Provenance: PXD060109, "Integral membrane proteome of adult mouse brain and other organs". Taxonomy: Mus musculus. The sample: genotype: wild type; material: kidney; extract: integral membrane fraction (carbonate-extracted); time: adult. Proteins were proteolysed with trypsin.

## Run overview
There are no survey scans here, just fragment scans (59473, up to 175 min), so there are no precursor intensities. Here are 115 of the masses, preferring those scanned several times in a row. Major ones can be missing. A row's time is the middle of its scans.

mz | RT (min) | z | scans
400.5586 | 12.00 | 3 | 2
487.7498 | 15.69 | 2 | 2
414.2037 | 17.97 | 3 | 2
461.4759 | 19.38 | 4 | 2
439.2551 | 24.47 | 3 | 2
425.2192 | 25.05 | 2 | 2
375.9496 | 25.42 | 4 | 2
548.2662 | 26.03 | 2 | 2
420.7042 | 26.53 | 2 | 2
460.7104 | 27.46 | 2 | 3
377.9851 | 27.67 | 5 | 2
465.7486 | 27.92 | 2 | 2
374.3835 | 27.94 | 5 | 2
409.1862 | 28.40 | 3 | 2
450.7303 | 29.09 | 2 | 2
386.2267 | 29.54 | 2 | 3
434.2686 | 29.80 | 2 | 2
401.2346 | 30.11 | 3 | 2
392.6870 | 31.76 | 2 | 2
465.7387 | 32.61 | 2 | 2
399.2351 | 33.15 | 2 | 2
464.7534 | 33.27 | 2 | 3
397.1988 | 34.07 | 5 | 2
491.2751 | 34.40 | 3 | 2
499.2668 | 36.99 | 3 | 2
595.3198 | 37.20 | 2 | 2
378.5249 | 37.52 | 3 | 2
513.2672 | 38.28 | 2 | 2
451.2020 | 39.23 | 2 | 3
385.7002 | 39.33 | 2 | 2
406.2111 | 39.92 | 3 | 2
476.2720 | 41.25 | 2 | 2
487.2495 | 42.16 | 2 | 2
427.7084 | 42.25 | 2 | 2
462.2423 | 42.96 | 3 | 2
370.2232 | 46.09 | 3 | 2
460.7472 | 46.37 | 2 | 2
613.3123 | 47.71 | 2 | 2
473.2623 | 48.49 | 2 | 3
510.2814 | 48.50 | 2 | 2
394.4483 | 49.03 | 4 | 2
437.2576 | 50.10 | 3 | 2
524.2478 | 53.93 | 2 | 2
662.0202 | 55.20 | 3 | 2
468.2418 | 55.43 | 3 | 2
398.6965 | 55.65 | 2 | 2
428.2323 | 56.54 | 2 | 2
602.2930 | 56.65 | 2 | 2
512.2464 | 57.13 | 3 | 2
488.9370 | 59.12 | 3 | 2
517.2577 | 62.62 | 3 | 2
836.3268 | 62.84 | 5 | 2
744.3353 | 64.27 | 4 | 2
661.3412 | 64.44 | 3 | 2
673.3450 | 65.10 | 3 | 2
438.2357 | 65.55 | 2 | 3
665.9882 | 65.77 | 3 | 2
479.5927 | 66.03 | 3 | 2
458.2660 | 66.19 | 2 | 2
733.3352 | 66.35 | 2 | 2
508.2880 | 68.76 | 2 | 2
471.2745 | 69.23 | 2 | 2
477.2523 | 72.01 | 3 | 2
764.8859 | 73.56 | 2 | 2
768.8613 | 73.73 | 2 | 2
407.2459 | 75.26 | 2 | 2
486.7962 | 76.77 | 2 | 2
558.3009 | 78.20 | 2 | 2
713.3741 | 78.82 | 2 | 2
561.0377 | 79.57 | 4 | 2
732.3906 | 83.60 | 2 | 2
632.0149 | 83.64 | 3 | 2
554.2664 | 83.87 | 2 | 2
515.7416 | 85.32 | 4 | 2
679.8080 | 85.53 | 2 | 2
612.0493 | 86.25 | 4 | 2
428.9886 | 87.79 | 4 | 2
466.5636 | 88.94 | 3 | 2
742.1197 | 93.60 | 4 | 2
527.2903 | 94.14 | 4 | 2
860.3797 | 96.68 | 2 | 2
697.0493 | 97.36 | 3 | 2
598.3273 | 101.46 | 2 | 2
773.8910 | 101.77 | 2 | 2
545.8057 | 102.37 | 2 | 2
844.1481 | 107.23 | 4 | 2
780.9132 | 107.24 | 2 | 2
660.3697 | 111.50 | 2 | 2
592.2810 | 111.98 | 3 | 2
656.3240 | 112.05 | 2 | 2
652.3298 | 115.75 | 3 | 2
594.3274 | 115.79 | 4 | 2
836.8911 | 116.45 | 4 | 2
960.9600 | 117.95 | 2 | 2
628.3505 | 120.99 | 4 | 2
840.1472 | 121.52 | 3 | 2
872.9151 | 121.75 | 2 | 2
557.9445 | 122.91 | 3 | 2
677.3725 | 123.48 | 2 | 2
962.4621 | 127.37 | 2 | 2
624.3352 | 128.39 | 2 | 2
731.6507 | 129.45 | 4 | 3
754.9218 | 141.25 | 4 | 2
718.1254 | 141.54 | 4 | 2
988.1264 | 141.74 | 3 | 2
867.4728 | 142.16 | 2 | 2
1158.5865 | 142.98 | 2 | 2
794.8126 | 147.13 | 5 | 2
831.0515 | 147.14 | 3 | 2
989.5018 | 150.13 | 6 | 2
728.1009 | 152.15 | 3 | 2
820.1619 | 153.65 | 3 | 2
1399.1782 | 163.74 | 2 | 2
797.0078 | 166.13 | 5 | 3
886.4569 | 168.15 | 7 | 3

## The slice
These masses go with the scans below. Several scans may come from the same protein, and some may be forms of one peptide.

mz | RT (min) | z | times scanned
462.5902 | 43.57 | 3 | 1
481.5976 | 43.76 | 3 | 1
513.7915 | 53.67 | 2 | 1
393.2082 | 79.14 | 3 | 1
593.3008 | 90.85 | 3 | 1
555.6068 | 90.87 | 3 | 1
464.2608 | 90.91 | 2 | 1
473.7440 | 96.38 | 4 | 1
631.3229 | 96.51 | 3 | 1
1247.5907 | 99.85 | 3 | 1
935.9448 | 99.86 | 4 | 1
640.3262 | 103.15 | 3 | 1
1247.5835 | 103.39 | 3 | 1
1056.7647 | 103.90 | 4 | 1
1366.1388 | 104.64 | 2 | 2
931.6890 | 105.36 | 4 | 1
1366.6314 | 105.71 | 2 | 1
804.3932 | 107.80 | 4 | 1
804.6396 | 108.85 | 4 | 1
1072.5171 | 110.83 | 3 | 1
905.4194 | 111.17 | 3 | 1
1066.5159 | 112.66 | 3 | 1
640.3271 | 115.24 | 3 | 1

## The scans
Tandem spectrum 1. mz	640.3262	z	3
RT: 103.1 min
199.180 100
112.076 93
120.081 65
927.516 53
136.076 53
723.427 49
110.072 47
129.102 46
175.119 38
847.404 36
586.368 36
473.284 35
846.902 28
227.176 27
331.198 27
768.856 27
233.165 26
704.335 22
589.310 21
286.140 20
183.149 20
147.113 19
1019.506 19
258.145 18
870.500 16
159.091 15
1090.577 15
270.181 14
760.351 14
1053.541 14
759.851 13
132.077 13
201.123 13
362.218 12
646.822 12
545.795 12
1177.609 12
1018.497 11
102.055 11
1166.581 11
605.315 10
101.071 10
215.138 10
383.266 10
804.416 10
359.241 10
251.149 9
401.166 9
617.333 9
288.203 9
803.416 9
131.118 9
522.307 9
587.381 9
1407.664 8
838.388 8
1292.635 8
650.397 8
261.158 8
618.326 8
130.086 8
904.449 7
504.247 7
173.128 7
Fragment assignments: {"175.119": "y1", "288.203": "y2", "359.241": "y3", "473.284": "y4", "586.368": "y5", "723.427": "y6", "362.218": "y6 2+", "870.500": "y7", "927.516": "y8", "1090.577": "y9", "545.795": "y9 2+", "1177.609": "y10", "589.310": "y10 2+", "1292.635": "y11", "646.822": "y11 2+", "1407.664": "y12", "704.335": "y12 2+", "768.856": "y13 2+", "846.902": "y14 2+", "227.176": "b2", "383.266": "b3", "759.851": "y13-H2O 2+", "760.351": "y13-NH3 2+", "838.388": "y14-NH3 2+", "199.180": "a2", "251.149": "internal HL", "258.145": "internal K[Formyl]E-CO", "270.181": "internal LK[Formyl]", "286.140": "internal K[Formyl]E", "401.166": "internal K[Formyl]ED", "102.055": "Imm-E", "110.072": "Imm-H", "120.081": "Imm-F", "136.076": "Imm-Y", "847.404": "y14 2+ iso1"}
Candidate: LLK[Formyl]EDDSYGFHLNAIR
Confidence in the match: 0.90
Other candidates: none in contention

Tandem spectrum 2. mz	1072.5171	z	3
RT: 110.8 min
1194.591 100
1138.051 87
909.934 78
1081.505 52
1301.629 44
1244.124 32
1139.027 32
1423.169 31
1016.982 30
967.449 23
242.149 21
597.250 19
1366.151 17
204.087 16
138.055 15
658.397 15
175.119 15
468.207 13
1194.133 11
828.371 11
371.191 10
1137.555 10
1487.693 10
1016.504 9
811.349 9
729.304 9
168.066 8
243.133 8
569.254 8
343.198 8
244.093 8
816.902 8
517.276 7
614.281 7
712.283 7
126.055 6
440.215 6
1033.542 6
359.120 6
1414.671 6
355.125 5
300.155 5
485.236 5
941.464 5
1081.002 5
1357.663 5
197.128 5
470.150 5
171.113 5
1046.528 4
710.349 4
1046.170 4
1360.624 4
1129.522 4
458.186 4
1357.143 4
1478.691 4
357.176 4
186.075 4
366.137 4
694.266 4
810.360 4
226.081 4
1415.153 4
Fragment assignments: {"175.119": "y1", "658.397": "y5", "1033.542": "y8", "517.276": "y8 2+", "710.349": "y11 2+", "816.902": "y13 2+", "909.934": "y15 2+", "967.449": "y16 2+", "1016.982": "y17 2+", "1081.505": "y18 2+", "1138.051": "y19 2+", "1194.591": "y20 2+", "1244.124": "y21 2+", "1301.629": "y22 2+", "1366.151": "y23 2+", "1423.169": "y24 2+", "1487.693": "y25 2+", "242.149": "b3", "371.191": "b4", "485.236": "b5", "614.281": "b6", "729.304": "b7", "828.371": "b8", "941.464": "b9", "1016.504": "y8-NH3", "1129.522": "y19-NH3 2+", "1357.143": "y23-H2O 2+", "1357.663": "y23-NH3 2+", "1414.671": "y24-NH3 2+", "1478.691": "y25-H2O 2+", "468.207": "b5-NH3", "597.250": "b6-NH3", "712.283": "b7-NH3", "810.360": "b8-H2O", "811.349": "b8-NH3", "343.198": "a4", "171.113": "internal GL", "226.081": "internal EN-H2O", "243.133": "internal LE", "244.093": "internal EN", "300.155": "internal GLE", "357.176": "internal LEN", "359.120": "internal NED", "458.186": "internal NEDV"}
Candidate: AGLENEDVIIEVN[Deamidated]GENVQEEPYDRVVER
Confidence in the match: 0.99
Other candidates: none in contention

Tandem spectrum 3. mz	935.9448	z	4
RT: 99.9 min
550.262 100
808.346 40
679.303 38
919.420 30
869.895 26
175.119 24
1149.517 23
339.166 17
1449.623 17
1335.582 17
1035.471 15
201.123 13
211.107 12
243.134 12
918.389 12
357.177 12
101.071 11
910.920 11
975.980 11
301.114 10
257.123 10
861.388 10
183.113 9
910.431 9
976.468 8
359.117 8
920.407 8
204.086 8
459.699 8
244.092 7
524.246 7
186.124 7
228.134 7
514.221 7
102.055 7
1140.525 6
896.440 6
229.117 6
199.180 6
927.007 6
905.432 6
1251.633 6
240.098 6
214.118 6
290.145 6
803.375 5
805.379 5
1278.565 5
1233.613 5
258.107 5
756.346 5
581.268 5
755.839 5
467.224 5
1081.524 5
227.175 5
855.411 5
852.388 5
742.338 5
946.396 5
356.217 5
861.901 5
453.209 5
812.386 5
Fragment assignments: {"175.119": "y1", "290.145": "y2", "453.209": "y3", "550.262": "y4", "679.303": "y5", "808.346": "y6", "1035.471": "y8", "1149.517": "y9", "1278.565": "y10", "1335.582": "y11", "1449.623": "y12", "229.117": "b2", "357.177": "b3", "1081.524": "b11", "1251.633": "b13", "812.386": "b16 2+", "869.895": "b17 2+", "975.980": "b19 2+", "918.389": "y7-H2O", "459.699": "y7-H2O 2+", "211.107": "b2-H2O", "339.166": "b3-H2O", "467.224": "b4-H2O", "524.246": "b5-H2O", "581.268": "b6-H2O", "1233.613": "b13-H2O", "803.375": "b16-H2O 2+", "861.388": "b17-NH3 2+", "910.431": "b18-H2O 2+", "910.920": "b18-NH3 2+", "102.055": "a1", "201.123": "a2", "186.124": "internal VN-CO", "199.180": "internal II-CO", "214.118": "internal VN", "227.175": "internal II", "228.134": "internal VQ", "240.098": "internal QE-H2O", "243.134": "internal LE", "244.092": "internal EN", "257.123": "internal QQ", "258.107": "internal QE", "301.114": "internal NGE", "356.217": "internal IIE", "359.117": "internal NED", "101.071": "Imm-Q"}
Candidate: EVQQGGPADKAGLENEDVIIEVNGENVQEEPYDR
Confidence in the match: 0.99
Other candidates: none in contention

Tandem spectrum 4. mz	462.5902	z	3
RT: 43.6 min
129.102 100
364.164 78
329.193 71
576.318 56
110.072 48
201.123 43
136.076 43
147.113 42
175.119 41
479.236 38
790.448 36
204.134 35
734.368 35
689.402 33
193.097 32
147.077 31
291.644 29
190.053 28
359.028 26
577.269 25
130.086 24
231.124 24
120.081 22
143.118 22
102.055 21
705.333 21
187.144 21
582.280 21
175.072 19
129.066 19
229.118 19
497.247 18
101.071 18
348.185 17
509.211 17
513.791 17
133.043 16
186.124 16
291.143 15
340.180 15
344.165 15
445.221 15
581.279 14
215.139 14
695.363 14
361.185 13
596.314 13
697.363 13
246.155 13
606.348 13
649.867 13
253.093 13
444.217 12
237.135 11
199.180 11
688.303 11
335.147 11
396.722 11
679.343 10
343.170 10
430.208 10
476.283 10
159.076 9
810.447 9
Fragment assignments: {"147.113": "y1", "204.134": "y2", "364.164": "y3", "576.318": "y5", "689.402": "y6", "790.448": "y7", "513.791": "y9 2+", "606.348": "y11 2+", "649.867": "y12 2+", "175.072": "b2", "497.247": "b5", "596.314": "b6", "697.363": "b7", "810.447": "b8", "129.102": "y1-H2O", "130.086": "y1-NH3", "186.124": "y2-H2O", "445.221": "y4-H2O", "479.236": "b5-H2O", "340.180": "b7-H2O 2+", "396.722": "b8-H2O 2+", "147.077": "a2", "110.072": "Imm-H", "133.043": "Imm-C(cam)"}
Candidate: SSGKHVTLLVC[Carbamidomethyl]GK
Confidence in the match: 0.99
Other candidates: none in contention

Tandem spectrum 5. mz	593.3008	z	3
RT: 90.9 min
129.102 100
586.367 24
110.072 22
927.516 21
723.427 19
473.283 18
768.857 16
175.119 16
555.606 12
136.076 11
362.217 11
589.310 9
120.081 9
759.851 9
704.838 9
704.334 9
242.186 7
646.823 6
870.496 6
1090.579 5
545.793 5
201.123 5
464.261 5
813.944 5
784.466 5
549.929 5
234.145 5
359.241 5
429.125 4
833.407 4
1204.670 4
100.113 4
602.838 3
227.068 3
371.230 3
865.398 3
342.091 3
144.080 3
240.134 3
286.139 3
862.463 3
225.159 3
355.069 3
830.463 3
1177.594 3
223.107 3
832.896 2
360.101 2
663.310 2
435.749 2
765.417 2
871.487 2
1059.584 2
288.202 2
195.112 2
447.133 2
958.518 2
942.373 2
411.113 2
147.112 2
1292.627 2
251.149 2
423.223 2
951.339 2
Relative to scan 1, this peptide measures about 141.08 Da lighter. Recurring here: that scan's y8, y9, y9 2+, y10 2+, y11, y11 2+, y12 2+ and y13 2+. Moved by the same mass: that scan's b3 to 242.186 (b2 here).
Fragment assignments: {"175.119": "y1", "288.202": "y2", "359.241": "y3", "473.283": "y4", "586.367": "y5", "723.427": "y6", "362.217": "y6 2+", "870.496": "y7", "435.749": "y7 2+", "927.516": "y8", "464.261": "y8 2+", "1090.579": "y9", "545.793": "y9 2+", "589.310": "y10 2+", "1292.627": "y11", "646.823": "y11 2+", "704.334": "y12 2+", "768.857": "y13 2+", "555.606": "y14 3+", "242.186": "b2", "371.230": "b3", "759.851": "y13-H2O 2+", "225.159": "b2-NH3", "251.149": "internal HL", "342.091": "internal EDD-H2O", "360.101": "internal EDD", "447.133": "internal EDDS", "110.072": "Imm-H", "120.081": "Imm-F", "136.076": "Imm-Y", "704.838": "y12 2+ iso1"}
Candidate: LKEDDSYGFHLNAIR
Confidence in the match: 0.99
Other candidates: none in contention

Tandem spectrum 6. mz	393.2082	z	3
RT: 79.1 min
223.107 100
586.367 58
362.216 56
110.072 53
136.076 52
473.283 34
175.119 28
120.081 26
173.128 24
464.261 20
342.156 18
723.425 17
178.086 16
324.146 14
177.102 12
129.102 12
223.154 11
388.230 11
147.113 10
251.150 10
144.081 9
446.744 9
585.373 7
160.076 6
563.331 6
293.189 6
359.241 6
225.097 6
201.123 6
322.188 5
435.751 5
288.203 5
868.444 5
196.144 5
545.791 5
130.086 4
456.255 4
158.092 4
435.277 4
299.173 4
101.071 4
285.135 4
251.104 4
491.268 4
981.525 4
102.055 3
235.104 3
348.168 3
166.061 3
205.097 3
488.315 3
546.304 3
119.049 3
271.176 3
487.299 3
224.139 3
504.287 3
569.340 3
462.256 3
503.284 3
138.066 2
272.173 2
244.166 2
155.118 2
Relative to scan 5, this peptide measures about 600.28 Da lighter. Shared peaks include that scan's y3, y4, y5, y6, y6 2+, y7 2+, y8 2+ and y9 2+.
Fragment assignments: {"175.119": "y1", "288.203": "y2", "359.241": "y3", "473.283": "y4", "586.367": "y5", "723.425": "y6", "362.216": "y6 2+", "435.751": "y7 2+", "464.261": "y8 2+", "545.791": "y9 2+", "251.104": "b2", "158.092": "y1-NH3", "271.176": "y2-NH3", "456.255": "y4-NH3", "569.340": "y5-NH3", "223.107": "a2", "177.102": "internal GF-CO", "205.097": "internal GF", "223.154": "internal HL-CO", "251.150": "internal HL", "285.135": "internal FH", "299.173": "internal LNA", "342.156": "internal GFH", "110.072": "Imm-H", "120.081": "Imm-F", "136.076": "Imm-Y"}
Candidate: SYGFHLNAIR
Confidence in the match: 0.99
Other candidates: none in contention

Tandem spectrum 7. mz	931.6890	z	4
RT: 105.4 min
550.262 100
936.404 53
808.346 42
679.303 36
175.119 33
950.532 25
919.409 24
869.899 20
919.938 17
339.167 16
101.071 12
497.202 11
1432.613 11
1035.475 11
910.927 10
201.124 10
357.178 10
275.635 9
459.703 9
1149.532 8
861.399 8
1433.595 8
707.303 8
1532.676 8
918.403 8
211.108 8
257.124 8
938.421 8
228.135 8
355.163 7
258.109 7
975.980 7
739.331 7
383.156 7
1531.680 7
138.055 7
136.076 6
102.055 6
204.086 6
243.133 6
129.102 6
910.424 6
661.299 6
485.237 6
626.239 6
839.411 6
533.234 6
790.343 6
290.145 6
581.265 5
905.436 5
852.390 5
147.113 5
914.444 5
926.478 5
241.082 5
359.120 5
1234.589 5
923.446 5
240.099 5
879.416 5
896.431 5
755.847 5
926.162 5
Fragment assignments: {"175.119": "y1", "290.145": "y2", "550.262": "y4", "275.635": "y4 2+", "679.303": "y5", "808.346": "y6", "936.404": "y7", "1035.475": "y8", "1149.532": "y9", "1432.613": "y12", "1531.680": "y13", "357.178": "b3", "485.237": "b4", "869.899": "b17 2+", "975.980": "b19 2+", "533.234": "y4-NH3", "661.299": "y5-H2O", "790.343": "y6-H2O", "918.403": "y7-H2O", "459.703": "y7-H2O 2+", "211.108": "b2-H2O", "339.167": "b3-H2O", "581.265": "b6-H2O", "1234.589": "b13-NH3", "861.399": "b17-NH3 2+", "910.424": "b18-H2O 2+", "910.927": "b18-NH3 2+", "102.055": "a1", "201.124": "a2", "228.135": "internal VQ", "240.099": "internal QE-H2O", "243.133": "internal LE", "257.124": "internal QQ", "258.109": "internal QE", "359.120": "internal NED", "383.156": "internal EVN[Ammonia-loss]G", "101.071": "Imm-Q", "136.076": "Imm-Y", "1532.676": "y13 iso1"}
Candidate: EVQQGGPADKAGLENEDVIIEVN[Ammonia-loss]GENVQEEPYDR
Confidence in the match: 0.30
Other candidates: EVQQGGPADKAGLENEDVIIEVNGEN[Ammonia-loss]VQEEPYDR - 0.05; another sequence or form - 0.65

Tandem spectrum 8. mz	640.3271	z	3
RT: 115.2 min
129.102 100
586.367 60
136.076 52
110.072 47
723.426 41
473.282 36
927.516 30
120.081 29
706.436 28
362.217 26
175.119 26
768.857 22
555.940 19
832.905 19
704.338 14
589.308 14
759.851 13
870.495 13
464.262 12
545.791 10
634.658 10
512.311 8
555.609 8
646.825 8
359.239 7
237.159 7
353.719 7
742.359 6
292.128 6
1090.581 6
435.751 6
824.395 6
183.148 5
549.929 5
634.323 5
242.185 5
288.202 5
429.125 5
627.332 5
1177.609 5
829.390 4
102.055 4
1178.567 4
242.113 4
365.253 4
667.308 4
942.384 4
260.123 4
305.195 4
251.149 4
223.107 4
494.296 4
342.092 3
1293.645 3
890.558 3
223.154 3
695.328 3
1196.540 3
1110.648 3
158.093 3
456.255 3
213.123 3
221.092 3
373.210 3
The same precursor as scan 1, but 12 min later. A modification may sit on another residue here, which would move the fragments between the two sites. Recurring here: that scan's y8, y9, y9 2+, y10, y10 2+, y11 2+, y12 2+ and y13 2+.
Fragment assignments: {"175.119": "y1", "288.202": "y2", "359.239": "y3", "473.282": "y4", "586.367": "y5", "723.426": "y6", "362.217": "y6 2+", "870.495": "y7", "435.751": "y7 2+", "927.516": "y8", "464.262": "y8 2+", "1090.581": "y9", "545.791": "y9 2+", "1177.609": "y10", "589.308": "y10 2+", "646.825": "y11 2+", "704.338": "y12 2+", "768.857": "y13 2+", "832.905": "y14 2+", "555.609": "y14 3+", "512.311": "b4", "627.332": "b5", "742.359": "b6", "829.390": "b7", "1196.540": "b10", "667.308": "b11 2+", "158.093": "y1-NH3", "456.255": "y4-NH3", "695.328": "y12-H2O 2+", "759.851": "y13-H2O 2+", "824.395": "y14-NH3 2+", "237.159": "b2-H2O", "365.253": "b3-H2O", "494.296": "b4-H2O", "634.323": "precursor-H2O 3+", "634.658": "precursor-NH3 3+", "221.092": "internal YG", "223.154": "internal HL-CO", "242.185": "internal LK", "251.149": "internal HL", "102.055": "Imm-E", "110.072": "Imm-H", "120.081": "Imm-F", "136.076": "Imm-Y"}
Candidate: [Formyl]-LLKEDDSYGFHLNAIR
Confidence in the match: 0.85
Other candidates: another sequence or form - 0.15

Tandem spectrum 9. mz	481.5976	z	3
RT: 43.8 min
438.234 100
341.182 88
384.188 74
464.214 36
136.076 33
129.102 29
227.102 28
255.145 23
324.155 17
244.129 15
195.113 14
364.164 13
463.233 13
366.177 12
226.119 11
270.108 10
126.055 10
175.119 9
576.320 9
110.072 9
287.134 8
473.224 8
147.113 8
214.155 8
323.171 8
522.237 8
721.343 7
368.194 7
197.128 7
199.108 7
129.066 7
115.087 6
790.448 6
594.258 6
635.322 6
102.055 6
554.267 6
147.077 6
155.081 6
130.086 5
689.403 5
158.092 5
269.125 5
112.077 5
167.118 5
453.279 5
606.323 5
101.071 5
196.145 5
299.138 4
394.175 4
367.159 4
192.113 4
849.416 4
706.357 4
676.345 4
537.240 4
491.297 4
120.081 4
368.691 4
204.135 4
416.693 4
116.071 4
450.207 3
Fragment assignments: {"147.113": "y1", "204.135": "y2", "364.164": "y3", "463.233": "y4", "576.320": "y5", "689.403": "y6", "790.448": "y7", "554.267": "b5", "129.102": "y1-H2O", "130.086": "y1-NH3", "537.240": "b5-NH3", "269.125": "b5-NH3 2+", "635.322": "b6-H2O", "368.691": "b7-H2O 2+", "147.077": "a2", "110.072": "Imm-H"}
Candidate: SSGKH[Carbamidomethyl]VTLLVC[Carbamidomethyl]GK
Confidence in the match: 0.20
Other candidates: SSGK[Carbamidomethyl]HVTLLVC[Carbamidomethyl]GK - 0.10; [Carbamidomethyl]-SSGKHVTLLVC[Carbamidomethyl]GK - 0.10; another sequence or form - 0.60

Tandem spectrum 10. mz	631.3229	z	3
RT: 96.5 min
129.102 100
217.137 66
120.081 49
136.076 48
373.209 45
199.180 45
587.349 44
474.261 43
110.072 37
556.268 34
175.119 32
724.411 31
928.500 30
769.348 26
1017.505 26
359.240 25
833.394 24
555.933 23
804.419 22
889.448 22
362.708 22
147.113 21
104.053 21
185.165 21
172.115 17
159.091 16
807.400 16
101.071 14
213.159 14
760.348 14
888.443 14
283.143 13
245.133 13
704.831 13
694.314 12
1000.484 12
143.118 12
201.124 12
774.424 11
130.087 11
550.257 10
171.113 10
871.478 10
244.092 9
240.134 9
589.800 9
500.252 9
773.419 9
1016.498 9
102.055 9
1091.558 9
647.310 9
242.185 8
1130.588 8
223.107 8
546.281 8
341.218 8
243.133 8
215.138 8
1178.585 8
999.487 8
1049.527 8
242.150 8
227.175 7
Against scan 1, this peptide measures about 27.01 Da lighter. Recurring here: scan 1's b2, y1 and y3. Shifted by that mass, divided by the ion's charge: that scan's y14 2+ to 833.394.
Fragment assignments: {"175.119": "y1", "359.240": "y3", "474.261": "y4", "587.349": "y5", "724.411": "y6", "362.708": "y6 2+", "871.478": "y7", "928.500": "y8", "1091.558": "y9", "546.281": "y9 2+", "1178.585": "y10", "589.800": "y10 2+", "647.310": "y11 2+", "704.831": "y12 2+", "769.348": "y13 2+", "833.394": "y14 2+", "555.933": "y14 3+", "227.175": "b2", "760.348": "y13-H2O 2+", "199.180": "a2", "242.185": "internal LK", "102.055": "Imm-E", "110.072": "Imm-H", "120.081": "Imm-F", "136.076": "Imm-Y", "556.268": "y14 3+ iso1"}
Candidate: LLKEDDSYGFHLN[Deamidated]AIR
Confidence in the match: 0.99
Other candidates: none in contention

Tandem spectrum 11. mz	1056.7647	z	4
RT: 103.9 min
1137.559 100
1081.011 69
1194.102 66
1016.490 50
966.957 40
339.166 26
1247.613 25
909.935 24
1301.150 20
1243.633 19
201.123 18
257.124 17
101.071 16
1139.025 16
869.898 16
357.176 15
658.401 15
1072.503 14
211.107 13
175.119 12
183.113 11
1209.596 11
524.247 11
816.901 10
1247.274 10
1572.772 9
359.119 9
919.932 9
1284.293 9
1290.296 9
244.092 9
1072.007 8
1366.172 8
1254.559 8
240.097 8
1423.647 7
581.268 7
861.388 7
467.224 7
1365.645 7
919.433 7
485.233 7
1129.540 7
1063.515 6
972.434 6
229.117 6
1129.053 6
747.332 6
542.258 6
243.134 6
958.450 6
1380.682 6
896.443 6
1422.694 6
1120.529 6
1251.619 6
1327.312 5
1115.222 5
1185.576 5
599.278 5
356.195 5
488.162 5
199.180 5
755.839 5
Compared with scan 3, this peptide measures about 483.28 Da heavier. The peaks in common include that scan's b2, b3, b13, b17 2+ and y1.
Fragment assignments: {"175.119": "y1", "658.401": "y5", "816.901": "y13 2+", "909.935": "y15 2+", "966.957": "y16 2+", "1016.490": "y17 2+", "1081.011": "y18 2+", "1137.559": "y19 2+", "1194.102": "y20 2+", "1243.633": "y21 2+", "1301.150": "y22 2+", "1365.645": "y23 2+", "1422.694": "y24 2+", "1247.274": "y34 3+", "229.117": "b2", "357.176": "b3", "485.233": "b4", "542.258": "b5", "599.278": "b6", "1251.619": "b13", "1380.682": "b14", "869.898": "b17 2+", "919.433": "b18 2+", "958.450": "y16-NH3 2+", "1072.007": "y18-H2O 2+", "1072.503": "y18-NH3 2+", "1129.053": "y19-NH3 2+", "1185.576": "y20-NH3 2+", "211.107": "b2-H2O", "339.166": "b3-H2O", "467.224": "b4-H2O", "524.247": "b5-H2O", "581.268": "b6-H2O", "1063.515": "b11-H2O", "1120.529": "b12-H2O", "861.388": "b17-NH3 2+", "201.123": "a2", "243.134": "internal LE", "244.092": "internal EN", "257.124": "internal QQ", "356.195": "internal VQQ", "359.119": "internal NED", "488.162": "internal ENED", "101.071": "Imm-Q", "919.932": "b18 2+ iso1", "1247.613": "y34 3+ iso1"}
Candidate: EVQQGGPADKAGLENEDVIIEVNGENVQEEPYDRVVER
Confidence in the match: 0.99
Other candidates: none in contention

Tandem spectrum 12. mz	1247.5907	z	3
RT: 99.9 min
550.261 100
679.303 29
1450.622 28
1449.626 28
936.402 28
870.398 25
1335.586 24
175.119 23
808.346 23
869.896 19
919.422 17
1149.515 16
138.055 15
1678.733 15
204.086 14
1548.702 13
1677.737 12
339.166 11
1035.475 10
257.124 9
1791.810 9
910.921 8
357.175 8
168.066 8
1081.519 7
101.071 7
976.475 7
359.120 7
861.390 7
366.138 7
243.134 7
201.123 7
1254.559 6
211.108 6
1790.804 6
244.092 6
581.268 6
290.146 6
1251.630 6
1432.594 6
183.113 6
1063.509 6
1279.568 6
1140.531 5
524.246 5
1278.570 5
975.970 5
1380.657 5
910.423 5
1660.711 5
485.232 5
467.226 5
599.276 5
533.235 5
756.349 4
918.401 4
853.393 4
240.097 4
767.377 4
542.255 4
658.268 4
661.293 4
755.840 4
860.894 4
Same neutral mass as scan 3, in a different charge state and at about the same time. Recurring here: that scan's y4, y5, y6, y8, y9, y10, y11 and y12.
Fragment assignments: {"175.119": "y1", "290.146": "y2", "550.261": "y4", "679.303": "y5", "808.346": "y6", "936.402": "y7", "1035.475": "y8", "1149.515": "y9", "1278.570": "y10", "1335.586": "y11", "1449.626": "y12", "1548.702": "y13", "1677.737": "y14", "1790.804": "y15", "357.175": "b3", "485.232": "b4", "542.255": "b5", "599.276": "b6", "767.377": "b8", "1081.519": "b11", "1251.630": "b13", "1380.657": "b14", "869.896": "b17 2+", "919.422": "b18 2+", "975.970": "b19 2+", "533.235": "y4-NH3", "661.293": "y5-H2O", "918.401": "y7-H2O", "1432.594": "y12-NH3", "1660.711": "y14-NH3", "211.108": "b2-H2O", "339.166": "b3-H2O", "467.226": "b4-H2O", "524.246": "b5-H2O", "581.268": "b6-H2O", "1063.509": "b11-H2O", "860.894": "b17-H2O 2+", "861.390": "b17-NH3 2+", "910.423": "b18-H2O 2+", "910.921": "b18-NH3 2+", "201.123": "a2", "243.134": "internal LE", "244.092": "internal EN", "257.124": "internal QQ", "359.120": "internal NED", "101.071": "Imm-Q", "870.398": "b17 2+ iso1", "976.475": "b19 2+ iso1", "1279.568": "y10 iso1", "1450.622": "y12 iso1", "1678.733": "y14 iso1", "1791.810": "y15 iso1"}
Candidate: EVQQGGPADKAGLENEDVIIEVNGENVQEEPYDR
Confidence in the match: 0.99
Other candidates: none in contention

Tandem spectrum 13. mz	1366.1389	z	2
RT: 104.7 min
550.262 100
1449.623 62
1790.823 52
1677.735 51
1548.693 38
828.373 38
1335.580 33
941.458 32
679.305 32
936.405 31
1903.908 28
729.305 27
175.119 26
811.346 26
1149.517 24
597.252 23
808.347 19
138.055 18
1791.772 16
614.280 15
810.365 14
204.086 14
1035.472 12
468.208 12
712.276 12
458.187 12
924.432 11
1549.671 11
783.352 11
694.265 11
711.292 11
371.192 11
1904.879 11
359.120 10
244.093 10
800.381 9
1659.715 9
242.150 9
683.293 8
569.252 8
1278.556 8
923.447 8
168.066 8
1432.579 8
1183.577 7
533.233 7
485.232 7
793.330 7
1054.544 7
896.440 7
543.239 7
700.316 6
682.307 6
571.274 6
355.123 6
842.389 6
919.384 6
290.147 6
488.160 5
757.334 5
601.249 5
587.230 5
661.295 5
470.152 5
Against scan 3, the neutral mass is about 1009.49 Da lighter. Shared peaks include scan 3's y4, y5, y6, y8, y9, y10, y11 and y12. Moved by the same mass: scan 3's b13 to 242.150 (b3 here).
Fragment assignments: {"175.119": "y1", "290.147": "y2", "550.262": "y4", "679.305": "y5", "808.347": "y6", "936.405": "y7", "1035.472": "y8", "1149.517": "y9", "1278.556": "y10", "1335.580": "y11", "1449.623": "y12", "1548.693": "y13", "1677.735": "y14", "1790.823": "y15", "1903.908": "y16", "242.150": "b3", "371.192": "b4", "485.232": "b5", "614.280": "b6", "729.305": "b7", "828.373": "b8", "941.458": "b9", "1054.544": "b10", "1183.577": "b11", "533.233": "y4-NH3", "661.295": "y5-H2O", "919.384": "y7-NH3", "1659.715": "y14-H2O", "468.208": "b5-NH3", "597.252": "b6-NH3", "711.292": "b7-H2O", "712.276": "b7-NH3", "810.365": "b8-H2O", "811.346": "b8-NH3", "923.447": "b9-H2O", "924.432": "b9-NH3", "800.381": "a8", "244.093": "internal EN", "359.120": "internal NED", "458.187": "internal NEDV", "488.160": "internal ENED"}
Candidate: AGLENEDVIIEVNGENVQEEPYDR
Confidence in the match: 0.99
Other candidates: none in contention

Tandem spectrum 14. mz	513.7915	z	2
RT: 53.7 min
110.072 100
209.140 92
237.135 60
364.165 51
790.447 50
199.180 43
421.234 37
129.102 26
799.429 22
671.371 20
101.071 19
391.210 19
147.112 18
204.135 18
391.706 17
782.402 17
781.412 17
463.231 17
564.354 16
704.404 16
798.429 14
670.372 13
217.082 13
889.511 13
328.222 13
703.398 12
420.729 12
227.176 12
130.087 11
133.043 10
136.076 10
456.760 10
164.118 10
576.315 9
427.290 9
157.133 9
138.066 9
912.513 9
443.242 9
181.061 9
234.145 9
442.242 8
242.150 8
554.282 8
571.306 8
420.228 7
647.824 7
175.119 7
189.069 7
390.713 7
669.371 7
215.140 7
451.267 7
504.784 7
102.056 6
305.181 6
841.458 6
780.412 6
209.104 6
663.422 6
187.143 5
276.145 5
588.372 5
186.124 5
Compared with scan 4, this peptide measures about 359.18 Da lighter. Recurring here: scan 4's y1, y2, y3, y5 and y7. Moved by the same mass: scan 4's b6 to 237.135 (b2 here), b8 to 451.267 (b4 here).
Fragment assignments: {"147.112": "y1", "204.135": "y2", "364.165": "y3", "463.231": "y4", "576.315": "y5", "790.447": "y7", "889.511": "y8", "237.135": "b2", "451.267": "b4", "564.354": "b5", "663.422": "b6", "129.102": "y1-H2O", "130.087": "y1-NH3", "186.124": "y2-H2O", "209.140": "a2", "504.784": "precursor-H2O 2+", "187.143": "internal TL-CO", "199.180": "internal LL-CO", "215.140": "internal TL", "227.176": "internal LL", "328.222": "internal TLL", "427.290": "internal VTLL", "110.072": "Imm-H", "133.043": "Imm-C(cam)"}
Candidate: HVTLLVC[Carbamidomethyl]GK
Confidence in the match: 0.99
Other candidates: none in contention

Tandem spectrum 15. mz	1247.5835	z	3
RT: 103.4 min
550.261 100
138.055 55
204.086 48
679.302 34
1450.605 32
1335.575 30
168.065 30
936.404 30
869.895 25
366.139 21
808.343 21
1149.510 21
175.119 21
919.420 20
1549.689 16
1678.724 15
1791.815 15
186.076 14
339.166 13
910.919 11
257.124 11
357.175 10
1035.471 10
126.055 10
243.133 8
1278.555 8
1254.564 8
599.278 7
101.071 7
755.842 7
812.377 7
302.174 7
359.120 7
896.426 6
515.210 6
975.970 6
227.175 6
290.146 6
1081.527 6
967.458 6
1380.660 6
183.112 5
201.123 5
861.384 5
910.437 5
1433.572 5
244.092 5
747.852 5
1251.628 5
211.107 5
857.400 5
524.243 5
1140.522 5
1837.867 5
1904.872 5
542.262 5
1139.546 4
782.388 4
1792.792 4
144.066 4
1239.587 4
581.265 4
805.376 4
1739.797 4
The same neutral mass as scan 3, at another charge, but 4 min later. Shared peaks include scan 3's y2, y4, y5, y6, y8, y9, y10 and y11.
Fragment assignments: {"175.119": "y1", "290.146": "y2", "550.261": "y4", "679.302": "y5", "808.343": "y6", "936.404": "y7", "1035.471": "y8", "1149.510": "y9", "1278.555": "y10", "1335.575": "y11", "357.175": "b3", "542.262": "b5", "599.278": "b6", "1081.527": "b11", "1251.628": "b13", "1380.660": "b14", "747.852": "b15 2+", "812.377": "b16 2+", "869.895": "b17 2+", "1837.867": "b18", "919.420": "b18 2+", "975.970": "b19 2+", "211.107": "b2-H2O", "339.166": "b3-H2O", "524.243": "b5-H2O", "581.265": "b6-H2O", "861.384": "b17-NH3 2+", "910.437": "b18-H2O 2+", "910.919": "b18-NH3 2+", "967.458": "b19-NH3 2+", "201.123": "a2", "227.175": "internal II", "243.133": "internal LE", "244.092": "internal EN", "257.124": "internal QQ", "359.120": "internal NED", "101.071": "Imm-Q"}
Candidate: EVQQGGPADKAGLENEDVIIEVNGENVQEEPYDR
Confidence in the match: 0.99
Other candidates: none in contention

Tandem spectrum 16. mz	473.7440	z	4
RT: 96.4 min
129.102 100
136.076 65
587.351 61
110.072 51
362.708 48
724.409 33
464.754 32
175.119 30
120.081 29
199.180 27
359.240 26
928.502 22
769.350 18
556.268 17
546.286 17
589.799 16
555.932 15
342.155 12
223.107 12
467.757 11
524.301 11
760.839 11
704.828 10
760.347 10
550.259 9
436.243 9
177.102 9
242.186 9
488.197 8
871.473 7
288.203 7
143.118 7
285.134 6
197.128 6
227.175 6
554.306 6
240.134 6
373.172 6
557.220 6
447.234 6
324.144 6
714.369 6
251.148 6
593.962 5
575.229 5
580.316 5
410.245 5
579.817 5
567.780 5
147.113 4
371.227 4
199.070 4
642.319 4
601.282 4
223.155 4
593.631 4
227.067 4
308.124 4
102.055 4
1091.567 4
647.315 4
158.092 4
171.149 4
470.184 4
Same neutral mass as scan 10, at another charge and at about the same time. Shared peaks include that scan's y8, y9, y9 2+, y10 2+, y11 2+, y12 2+, y13 2+ and y14 3+.
Fragment assignments: {"175.119": "y1", "288.203": "y2", "359.240": "y3", "587.351": "y5", "724.409": "y6", "362.708": "y6 2+", "871.473": "y7", "436.243": "y7 2+", "928.502": "y8", "464.754": "y8 2+", "1091.567": "y9", "546.286": "y9 2+", "589.799": "y10 2+", "647.315": "y11 2+", "704.828": "y12 2+", "769.350": "y13 2+", "555.932": "y14 3+", "593.631": "y15 3+", "227.175": "b2", "714.369": "b6", "158.092": "y1-NH3", "760.347": "y13-H2O 2+", "760.839": "y13-NH3 2+", "199.180": "a2", "223.155": "internal HL-CO", "242.186": "internal LK", "251.148": "internal HL", "285.134": "internal FH", "308.124": "internal SYG", "342.155": "internal GFH", "371.227": "internal LKE", "373.172": "internal KED", "488.197": "internal KEDD", "102.055": "Imm-E", "110.072": "Imm-H", "120.081": "Imm-F", "136.076": "Imm-Y", "556.268": "y14 3+ iso1", "593.962": "y15 3+ iso1"}
Candidate: LLKEDDSYGFHLN[Deamidated]AIR
Confidence in the match: 0.98
Other candidates: none in contention

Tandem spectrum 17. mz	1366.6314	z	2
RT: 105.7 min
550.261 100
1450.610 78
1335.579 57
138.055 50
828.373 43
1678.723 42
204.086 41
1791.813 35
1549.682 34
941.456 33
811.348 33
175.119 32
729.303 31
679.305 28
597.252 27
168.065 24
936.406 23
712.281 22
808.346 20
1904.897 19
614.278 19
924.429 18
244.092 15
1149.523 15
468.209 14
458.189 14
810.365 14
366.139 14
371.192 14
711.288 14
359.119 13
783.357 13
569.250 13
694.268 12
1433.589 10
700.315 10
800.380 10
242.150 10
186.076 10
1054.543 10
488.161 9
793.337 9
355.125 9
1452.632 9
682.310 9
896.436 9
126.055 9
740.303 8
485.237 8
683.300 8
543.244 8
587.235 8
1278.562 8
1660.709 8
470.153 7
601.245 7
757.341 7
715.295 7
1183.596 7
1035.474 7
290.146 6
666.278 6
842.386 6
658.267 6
Compared with scan 13, this peptide measures about 0.99 Da heavier. The peaks in common include that scan's y4, y5, y6, y7, y8, y9, y10 and y11. Moved by the same mass: that scan's y12 to 1450.610, y13 to 1549.682, y14 to 1678.723, y15 to 1791.813, y16 to 1904.897.
Fragment assignments: {"175.119": "y1", "290.146": "y2", "550.261": "y4", "679.305": "y5", "808.346": "y6", "936.406": "y7", "1035.474": "y8", "1149.523": "y9", "1278.562": "y10", "1335.579": "y11", "1450.610": "y12", "1549.682": "y13", "1678.723": "y14", "1791.813": "y15", "1904.897": "y16", "242.150": "b3", "371.192": "b4", "485.237": "b5", "614.278": "b6", "729.303": "b7", "828.373": "b8", "941.456": "b9", "1054.543": "b10", "1433.589": "y12-NH3", "1660.709": "y14-H2O", "468.209": "b5-NH3", "597.252": "b6-NH3", "711.288": "b7-H2O", "712.281": "b7-NH3", "810.365": "b8-H2O", "811.348": "b8-NH3", "924.429": "b9-NH3", "800.380": "a8", "244.092": "internal EN", "359.119": "internal NED", "458.189": "internal NEDV", "488.161": "internal ENED"}
Candidate: AGLENEDVIIEVN[Deamidated]GENVQEEPYDR
Confidence in the match: 0.99
Other candidates: none in contention

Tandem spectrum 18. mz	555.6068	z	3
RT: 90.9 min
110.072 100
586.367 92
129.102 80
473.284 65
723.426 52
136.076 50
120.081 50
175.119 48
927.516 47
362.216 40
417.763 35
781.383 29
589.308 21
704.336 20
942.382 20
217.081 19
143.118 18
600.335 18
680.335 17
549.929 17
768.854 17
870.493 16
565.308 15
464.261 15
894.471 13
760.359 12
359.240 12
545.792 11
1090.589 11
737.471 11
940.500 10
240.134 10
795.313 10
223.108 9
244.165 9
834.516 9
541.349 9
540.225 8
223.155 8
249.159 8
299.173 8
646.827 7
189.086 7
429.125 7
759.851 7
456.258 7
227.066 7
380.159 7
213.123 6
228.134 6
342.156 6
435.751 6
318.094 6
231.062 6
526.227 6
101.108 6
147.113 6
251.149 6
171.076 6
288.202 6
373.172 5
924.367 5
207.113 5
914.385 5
Compared with scan 5, this peptide measures about 113.08 Da lighter. The peaks in common include scan 5's y8, y8 2+, y9, y9 2+, y10 2+, y11 2+, y12 2+ and y13 2+.
Fragment assignments: {"175.119": "y1", "288.202": "y2", "359.240": "y3", "473.284": "y4", "586.367": "y5", "723.426": "y6", "362.216": "y6 2+", "870.493": "y7", "435.751": "y7 2+", "927.516": "y8", "464.261": "y8 2+", "1090.589": "y9", "545.792": "y9 2+", "589.308": "y10 2+", "646.827": "y11 2+", "704.336": "y12 2+", "768.854": "y13 2+", "373.172": "b3", "795.313": "b7", "942.382": "b8", "540.225": "b9 2+", "456.258": "y4-NH3", "759.851": "y13-H2O 2+", "240.134": "b2-H2O", "924.367": "b8-H2O", "101.108": "a1", "914.385": "a8", "549.929": "precursor-NH3 3+", "223.155": "internal HL-CO", "228.134": "internal LN", "231.062": "internal DD", "251.149": "internal HL", "299.173": "internal LNA", "318.094": "internal DDS", "342.156": "internal GFH", "110.072": "Imm-H", "120.081": "Imm-F", "136.076": "Imm-Y", "760.359": "y13-H2O 2+ iso1"}
Candidate: KEDDSYGFHLNAIR
Confidence in the match: 0.99
Other candidates: none in contention

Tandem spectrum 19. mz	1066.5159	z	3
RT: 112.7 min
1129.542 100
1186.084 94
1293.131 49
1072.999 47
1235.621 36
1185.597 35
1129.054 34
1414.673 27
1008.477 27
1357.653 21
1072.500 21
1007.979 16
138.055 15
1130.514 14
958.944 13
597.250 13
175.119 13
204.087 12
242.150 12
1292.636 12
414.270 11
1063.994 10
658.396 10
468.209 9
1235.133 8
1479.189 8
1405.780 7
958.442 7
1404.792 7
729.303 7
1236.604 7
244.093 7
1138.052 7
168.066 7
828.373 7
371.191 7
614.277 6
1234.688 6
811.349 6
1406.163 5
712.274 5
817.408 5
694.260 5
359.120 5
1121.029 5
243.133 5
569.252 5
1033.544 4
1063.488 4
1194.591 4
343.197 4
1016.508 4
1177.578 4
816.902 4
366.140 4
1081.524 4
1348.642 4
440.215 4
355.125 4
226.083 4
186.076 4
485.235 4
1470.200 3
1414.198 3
Relative to scan 2, this peptide measures about 18.00 Da lighter. Recurring here: that scan's b5, b6, b7, b8, y1, y5, y8 and y13 2+. Moved by the same mass, divided by the ion's charge: that scan's y16 2+ to 958.442, y17 2+ to 1007.979, y18 2+ to 1072.500, y19 2+ to 1129.054, y20 2+ to 1185.597.
Fragment assignments: {"175.119": "y1", "658.396": "y5", "1033.544": "y8", "816.902": "y13 2+", "958.442": "y16 2+", "1007.979": "y17 2+", "1072.500": "y18 2+", "1129.054": "y19 2+", "1185.597": "y20 2+", "1235.133": "y21 2+", "1292.636": "y22 2+", "242.150": "b3", "371.191": "b4", "485.235": "b5", "614.277": "b6", "729.303": "b7", "828.373": "b8", "1348.642": "b24 2+", "1016.508": "y8-NH3", "1063.488": "y18-H2O 2+", "1063.994": "y18-NH3 2+", "1470.200": "y25-NH3 2+", "468.209": "b5-NH3", "597.250": "b6-NH3", "712.274": "b7-NH3", "811.349": "b8-NH3", "343.197": "a4", "359.120": "internal NED", "817.408": "y13 2+ iso1", "958.944": "y16 2+ iso1", "1008.477": "y17 2+ iso1", "1072.999": "y18 2+ iso1"}
Candidate: AGLENEDVIIEVN[Ammonia-loss]GENVQEEPYDRVVER
Confidence in the match: 0.65
Other candidates: another sequence or form - 0.35

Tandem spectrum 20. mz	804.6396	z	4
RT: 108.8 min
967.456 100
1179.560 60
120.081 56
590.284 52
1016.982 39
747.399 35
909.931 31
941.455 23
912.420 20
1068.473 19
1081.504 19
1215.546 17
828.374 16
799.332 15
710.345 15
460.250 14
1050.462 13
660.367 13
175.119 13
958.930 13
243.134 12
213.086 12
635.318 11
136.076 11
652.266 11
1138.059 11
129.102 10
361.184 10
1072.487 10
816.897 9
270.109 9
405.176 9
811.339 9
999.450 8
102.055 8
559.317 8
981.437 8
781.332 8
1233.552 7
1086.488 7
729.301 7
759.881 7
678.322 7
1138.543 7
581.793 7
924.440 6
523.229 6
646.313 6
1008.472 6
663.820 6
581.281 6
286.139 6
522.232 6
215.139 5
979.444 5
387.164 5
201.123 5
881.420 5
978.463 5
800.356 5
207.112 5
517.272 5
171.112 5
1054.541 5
The same neutral mass as scan 2, in a different charge state, but 2 min earlier. Shared peaks include scan 2's y8 2+, y11 2+, y13 2+, y15 2+, y16 2+, y17 2+, y18 2+ and y19 2+.
Fragment assignments: {"175.119": "y1", "517.272": "y8 2+", "581.793": "y9 2+", "646.313": "y10 2+", "710.345": "y11 2+", "759.881": "y12 2+", "816.897": "y13 2+", "881.420": "y14 2+", "909.931": "y15 2+", "967.456": "y16 2+", "1016.982": "y17 2+", "678.322": "y17 3+", "1081.504": "y18 2+", "1138.059": "y19 2+", "729.301": "b7", "828.374": "b8", "941.455": "b9", "1054.541": "b10", "958.930": "y16-NH3 2+", "1008.472": "y17-NH3 2+", "1072.487": "y18-H2O 2+", "811.339": "b8-NH3", "924.440": "b9-NH3", "171.112": "internal GL", "215.139": "internal LE-CO", "243.134": "internal LE", "102.055": "Imm-E", "136.076": "Imm-Y"}
Candidate: AGLENEDVIIEVN[Deamidated]GENVQEEPYDRVVER
Confidence in the match: 0.99
Other candidates: none in contention

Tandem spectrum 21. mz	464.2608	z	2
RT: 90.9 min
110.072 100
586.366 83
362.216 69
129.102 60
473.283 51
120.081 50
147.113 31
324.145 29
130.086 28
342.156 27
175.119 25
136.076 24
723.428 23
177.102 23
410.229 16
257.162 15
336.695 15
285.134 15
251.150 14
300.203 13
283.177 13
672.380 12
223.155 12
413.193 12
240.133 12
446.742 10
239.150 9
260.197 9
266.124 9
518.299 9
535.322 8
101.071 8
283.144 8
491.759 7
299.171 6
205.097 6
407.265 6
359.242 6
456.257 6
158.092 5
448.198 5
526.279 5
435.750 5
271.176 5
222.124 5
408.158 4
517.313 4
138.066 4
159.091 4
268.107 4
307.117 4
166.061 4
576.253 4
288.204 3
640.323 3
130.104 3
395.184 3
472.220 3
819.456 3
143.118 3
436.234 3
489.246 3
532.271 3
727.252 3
Relative to scan 6, the neutral mass is about 250.10 Da lighter. Recurring here: scan 6's y1, y2, y3, y4, y5, y6, y6 2+ and y7 2+.
Fragment assignments: {"175.119": "y1", "288.204": "y2", "359.242": "y3", "473.283": "y4", "586.366": "y5", "723.428": "y6", "362.216": "y6 2+", "435.750": "y7 2+", "205.097": "b2", "342.156": "b3", "640.323": "b6", "158.092": "y1-NH3", "271.176": "y2-NH3", "456.257": "y4-NH3", "324.145": "b3-H2O", "177.102": "a2", "223.155": "internal HL-CO", "251.150": "internal HL", "285.134": "internal FH", "299.171": "internal LNA", "110.072": "Imm-H", "120.081": "Imm-F"}
Candidate: GFHLNAIR
Confidence in the match: 0.99
Other candidates: none in contention

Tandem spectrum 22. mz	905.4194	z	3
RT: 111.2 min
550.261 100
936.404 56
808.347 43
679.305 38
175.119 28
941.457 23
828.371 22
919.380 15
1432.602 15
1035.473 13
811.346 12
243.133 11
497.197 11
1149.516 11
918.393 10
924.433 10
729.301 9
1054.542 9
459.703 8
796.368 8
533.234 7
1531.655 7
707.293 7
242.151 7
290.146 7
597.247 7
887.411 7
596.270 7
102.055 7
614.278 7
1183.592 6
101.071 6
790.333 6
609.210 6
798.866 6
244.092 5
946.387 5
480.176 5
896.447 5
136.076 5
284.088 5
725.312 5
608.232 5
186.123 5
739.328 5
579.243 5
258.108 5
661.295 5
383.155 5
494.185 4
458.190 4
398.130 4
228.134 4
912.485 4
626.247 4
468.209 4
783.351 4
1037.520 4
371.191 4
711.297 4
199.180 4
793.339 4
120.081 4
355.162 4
Against scan 13, the neutral mass is about 17.03 Da lighter. Shared peaks include scan 13's y1, y2, y4, y5, y6, y7, y8 and y9. Moved by the same mass: scan 13's y12 to 1432.602, y13 to 1531.655.
Fragment assignments: {"175.119": "y1", "290.146": "y2", "550.261": "y4", "679.305": "y5", "808.347": "y6", "936.404": "y7", "1035.473": "y8", "1149.516": "y9", "1432.602": "y12", "1531.655": "y13", "242.151": "b3", "371.191": "b4", "614.278": "b6", "729.301": "b7", "828.371": "b8", "941.457": "b9", "1054.542": "b10", "1183.592": "b11", "533.234": "y4-NH3", "661.295": "y5-H2O", "790.333": "y6-H2O", "918.393": "y7-H2O", "919.380": "y7-NH3", "459.703": "y7-H2O 2+", "468.209": "b5-NH3", "596.270": "b6-H2O", "597.247": "b6-NH3", "711.297": "b7-H2O", "811.346": "b8-NH3", "924.433": "b9-NH3", "1037.520": "b10-NH3", "101.071": "a2", "228.134": "internal VQ", "243.133": "internal LE", "244.092": "internal EN", "258.108": "internal QE", "284.088": "internal N[Ammonia-loss]GE", "383.155": "internal EVN[Ammonia-loss]G", "398.130": "internal N[Ammonia-loss]GEN", "458.190": "internal NEDV", "102.055": "Imm-E", "136.076": "Imm-Y"}
Candidate: AGLENEDVIIEVN[Ammonia-loss]GENVQEEPYDR
Confidence in the match: 0.65
Other candidates: another sequence or form - 0.35

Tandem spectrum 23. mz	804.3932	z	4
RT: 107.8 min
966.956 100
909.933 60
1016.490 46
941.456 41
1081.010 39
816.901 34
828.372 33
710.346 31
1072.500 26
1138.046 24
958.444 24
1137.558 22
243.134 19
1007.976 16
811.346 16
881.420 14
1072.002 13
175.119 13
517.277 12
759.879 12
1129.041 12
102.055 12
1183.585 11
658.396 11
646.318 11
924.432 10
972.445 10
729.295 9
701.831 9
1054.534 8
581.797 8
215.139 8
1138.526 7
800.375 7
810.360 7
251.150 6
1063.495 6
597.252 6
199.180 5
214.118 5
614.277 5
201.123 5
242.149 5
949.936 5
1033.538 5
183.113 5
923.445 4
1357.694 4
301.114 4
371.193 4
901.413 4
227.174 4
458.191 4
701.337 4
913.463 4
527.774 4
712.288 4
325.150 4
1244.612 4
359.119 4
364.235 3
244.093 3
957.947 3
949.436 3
Against scan 20, the neutral mass is about 0.99 Da lighter. Recurring here: that scan's y8 2+, y9 2+, y10 2+, y11 2+, y12 2+, y13 2+, y14 2+ and y15 2+. Shifted by that mass, divided by the ion's charge: that scan's y16 2+ to 966.956, y17 2+ to 1016.490, y18 2+ to 1081.010, y19 2+ to 1137.558.
Fragment assignments: {"175.119": "y1", "658.396": "y5", "1033.538": "y8", "517.277": "y8 2+", "581.797": "y9 2+", "646.318": "y10 2+", "710.346": "y11 2+", "759.879": "y12 2+", "816.901": "y13 2+", "881.420": "y14 2+", "909.933": "y15 2+", "966.956": "y16 2+", "1016.490": "y17 2+", "1081.010": "y18 2+", "1137.558": "y19 2+", "242.149": "b3", "371.193": "b4", "614.277": "b6", "828.372": "b8", "941.456": "b9", "1054.534": "b10", "1183.585": "b11", "701.337": "y11-H2O 2+", "701.831": "y11-NH3 2+", "901.413": "y15-NH3 2+", "957.947": "y16-H2O 2+", "958.444": "y16-NH3 2+", "1007.976": "y17-NH3 2+", "1072.002": "y18-H2O 2+", "1072.500": "y18-NH3 2+", "1129.041": "y19-NH3 2+", "597.252": "b6-NH3", "810.360": "b8-H2O", "811.346": "b8-NH3", "923.445": "b9-H2O", "924.432": "b9-NH3", "800.375": "a8", "913.463": "a9", "199.180": "internal II-CO", "214.118": "internal VN", "215.139": "internal LE-CO", "227.174": "internal II", "243.134": "internal LE", "244.093": "internal EN", "301.114": "internal NGE", "359.119": "internal NED", "458.191": "internal NEDV", "102.055": "Imm-E"}
Candidate: AGLENEDVIIEVNGENVQEEPYDRVVER
Confidence in the match: 0.99
Other candidates: none in contention

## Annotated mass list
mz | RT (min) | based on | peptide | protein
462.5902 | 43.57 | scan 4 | SSGKHVTLLVC[Carbamidomethyl]GK | Pdzk1
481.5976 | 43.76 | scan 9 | SSGKH[Carbamidomethyl]VTLLVC[Carbamidomethyl]GK (only a guess) | Pdzk1, if the peptide is right
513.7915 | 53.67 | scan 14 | HVTLLVC[Carbamidomethyl]GK | Pdzk1
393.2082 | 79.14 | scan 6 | SYGFHLNAIR | Pdzk1
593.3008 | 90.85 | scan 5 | LKEDDSYGFHLNAIR | Pdzk1
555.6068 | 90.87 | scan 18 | KEDDSYGFHLNAIR | Pdzk1
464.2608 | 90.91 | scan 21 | GFHLNAIR | Pdzk1
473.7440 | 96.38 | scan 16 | LLKEDDSYGFHLN[Deamidated]AIR | Pdzk1
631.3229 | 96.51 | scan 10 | LLKEDDSYGFHLN[Deamidated]AIR | Pdzk1
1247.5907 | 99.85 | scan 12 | EVQQGGPADKAGLENEDVIIEVNGENVQEEPYDR | Pdzk1
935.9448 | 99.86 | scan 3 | EVQQGGPADKAGLENEDVIIEVNGENVQEEPYDR | Pdzk1
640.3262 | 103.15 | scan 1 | LLK[Formyl]EDDSYGFHLNAIR | Pdzk1
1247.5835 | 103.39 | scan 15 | EVQQGGPADKAGLENEDVIIEVNGENVQEEPYDR | Pdzk1
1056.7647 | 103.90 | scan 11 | EVQQGGPADKAGLENEDVIIEVNGENVQEEPYDRVVER | Pdzk1
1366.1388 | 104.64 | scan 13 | AGLENEDVIIEVNGENVQEEPYDR | Pdzk1
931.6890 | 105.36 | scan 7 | EVQQGGPADKAGLENEDVIIEVN[Ammonia-loss]GENVQEEPYDR (only a guess) | Pdzk1, if the peptide is right
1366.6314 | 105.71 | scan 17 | AGLENEDVIIEVN[Deamidated]GENVQEEPYDR | Pdzk1
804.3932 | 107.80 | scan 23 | AGLENEDVIIEVNGENVQEEPYDRVVER | Pdzk1
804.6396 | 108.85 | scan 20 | AGLENEDVIIEVN[Deamidated]GENVQEEPYDRVVER | Pdzk1
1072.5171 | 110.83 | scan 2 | AGLENEDVIIEVN[Deamidated]GENVQEEPYDRVVER | Pdzk1
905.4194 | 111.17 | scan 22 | AGLENEDVIIEVN[Ammonia-loss]GENVQEEPYDR (uncertain) | Pdzk1, if the peptide is right
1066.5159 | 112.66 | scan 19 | AGLENEDVIIEVN[Ammonia-loss]GENVQEEPYDRVVER (uncertain) | Pdzk1, if the peptide is right
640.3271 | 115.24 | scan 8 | [Formyl]-LLKEDDSYGFHLNAIR | Pdzk1

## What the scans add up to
- Scans 1, 2, 3, 4, 5, 6, 8, 10, 11, 12, 13, 14, 15, 16, 17, 18, 20, 21 and 23: 11 peptides of Na(+)/H(+) exchange regulatory cofactor NHE-RF3 (Pdzk1, Q9JIL4). These scans cover residues 381-396, 405-442 and 445-457 of its 519 residues. Scans 7, 9, 19 and 22 may belong here too.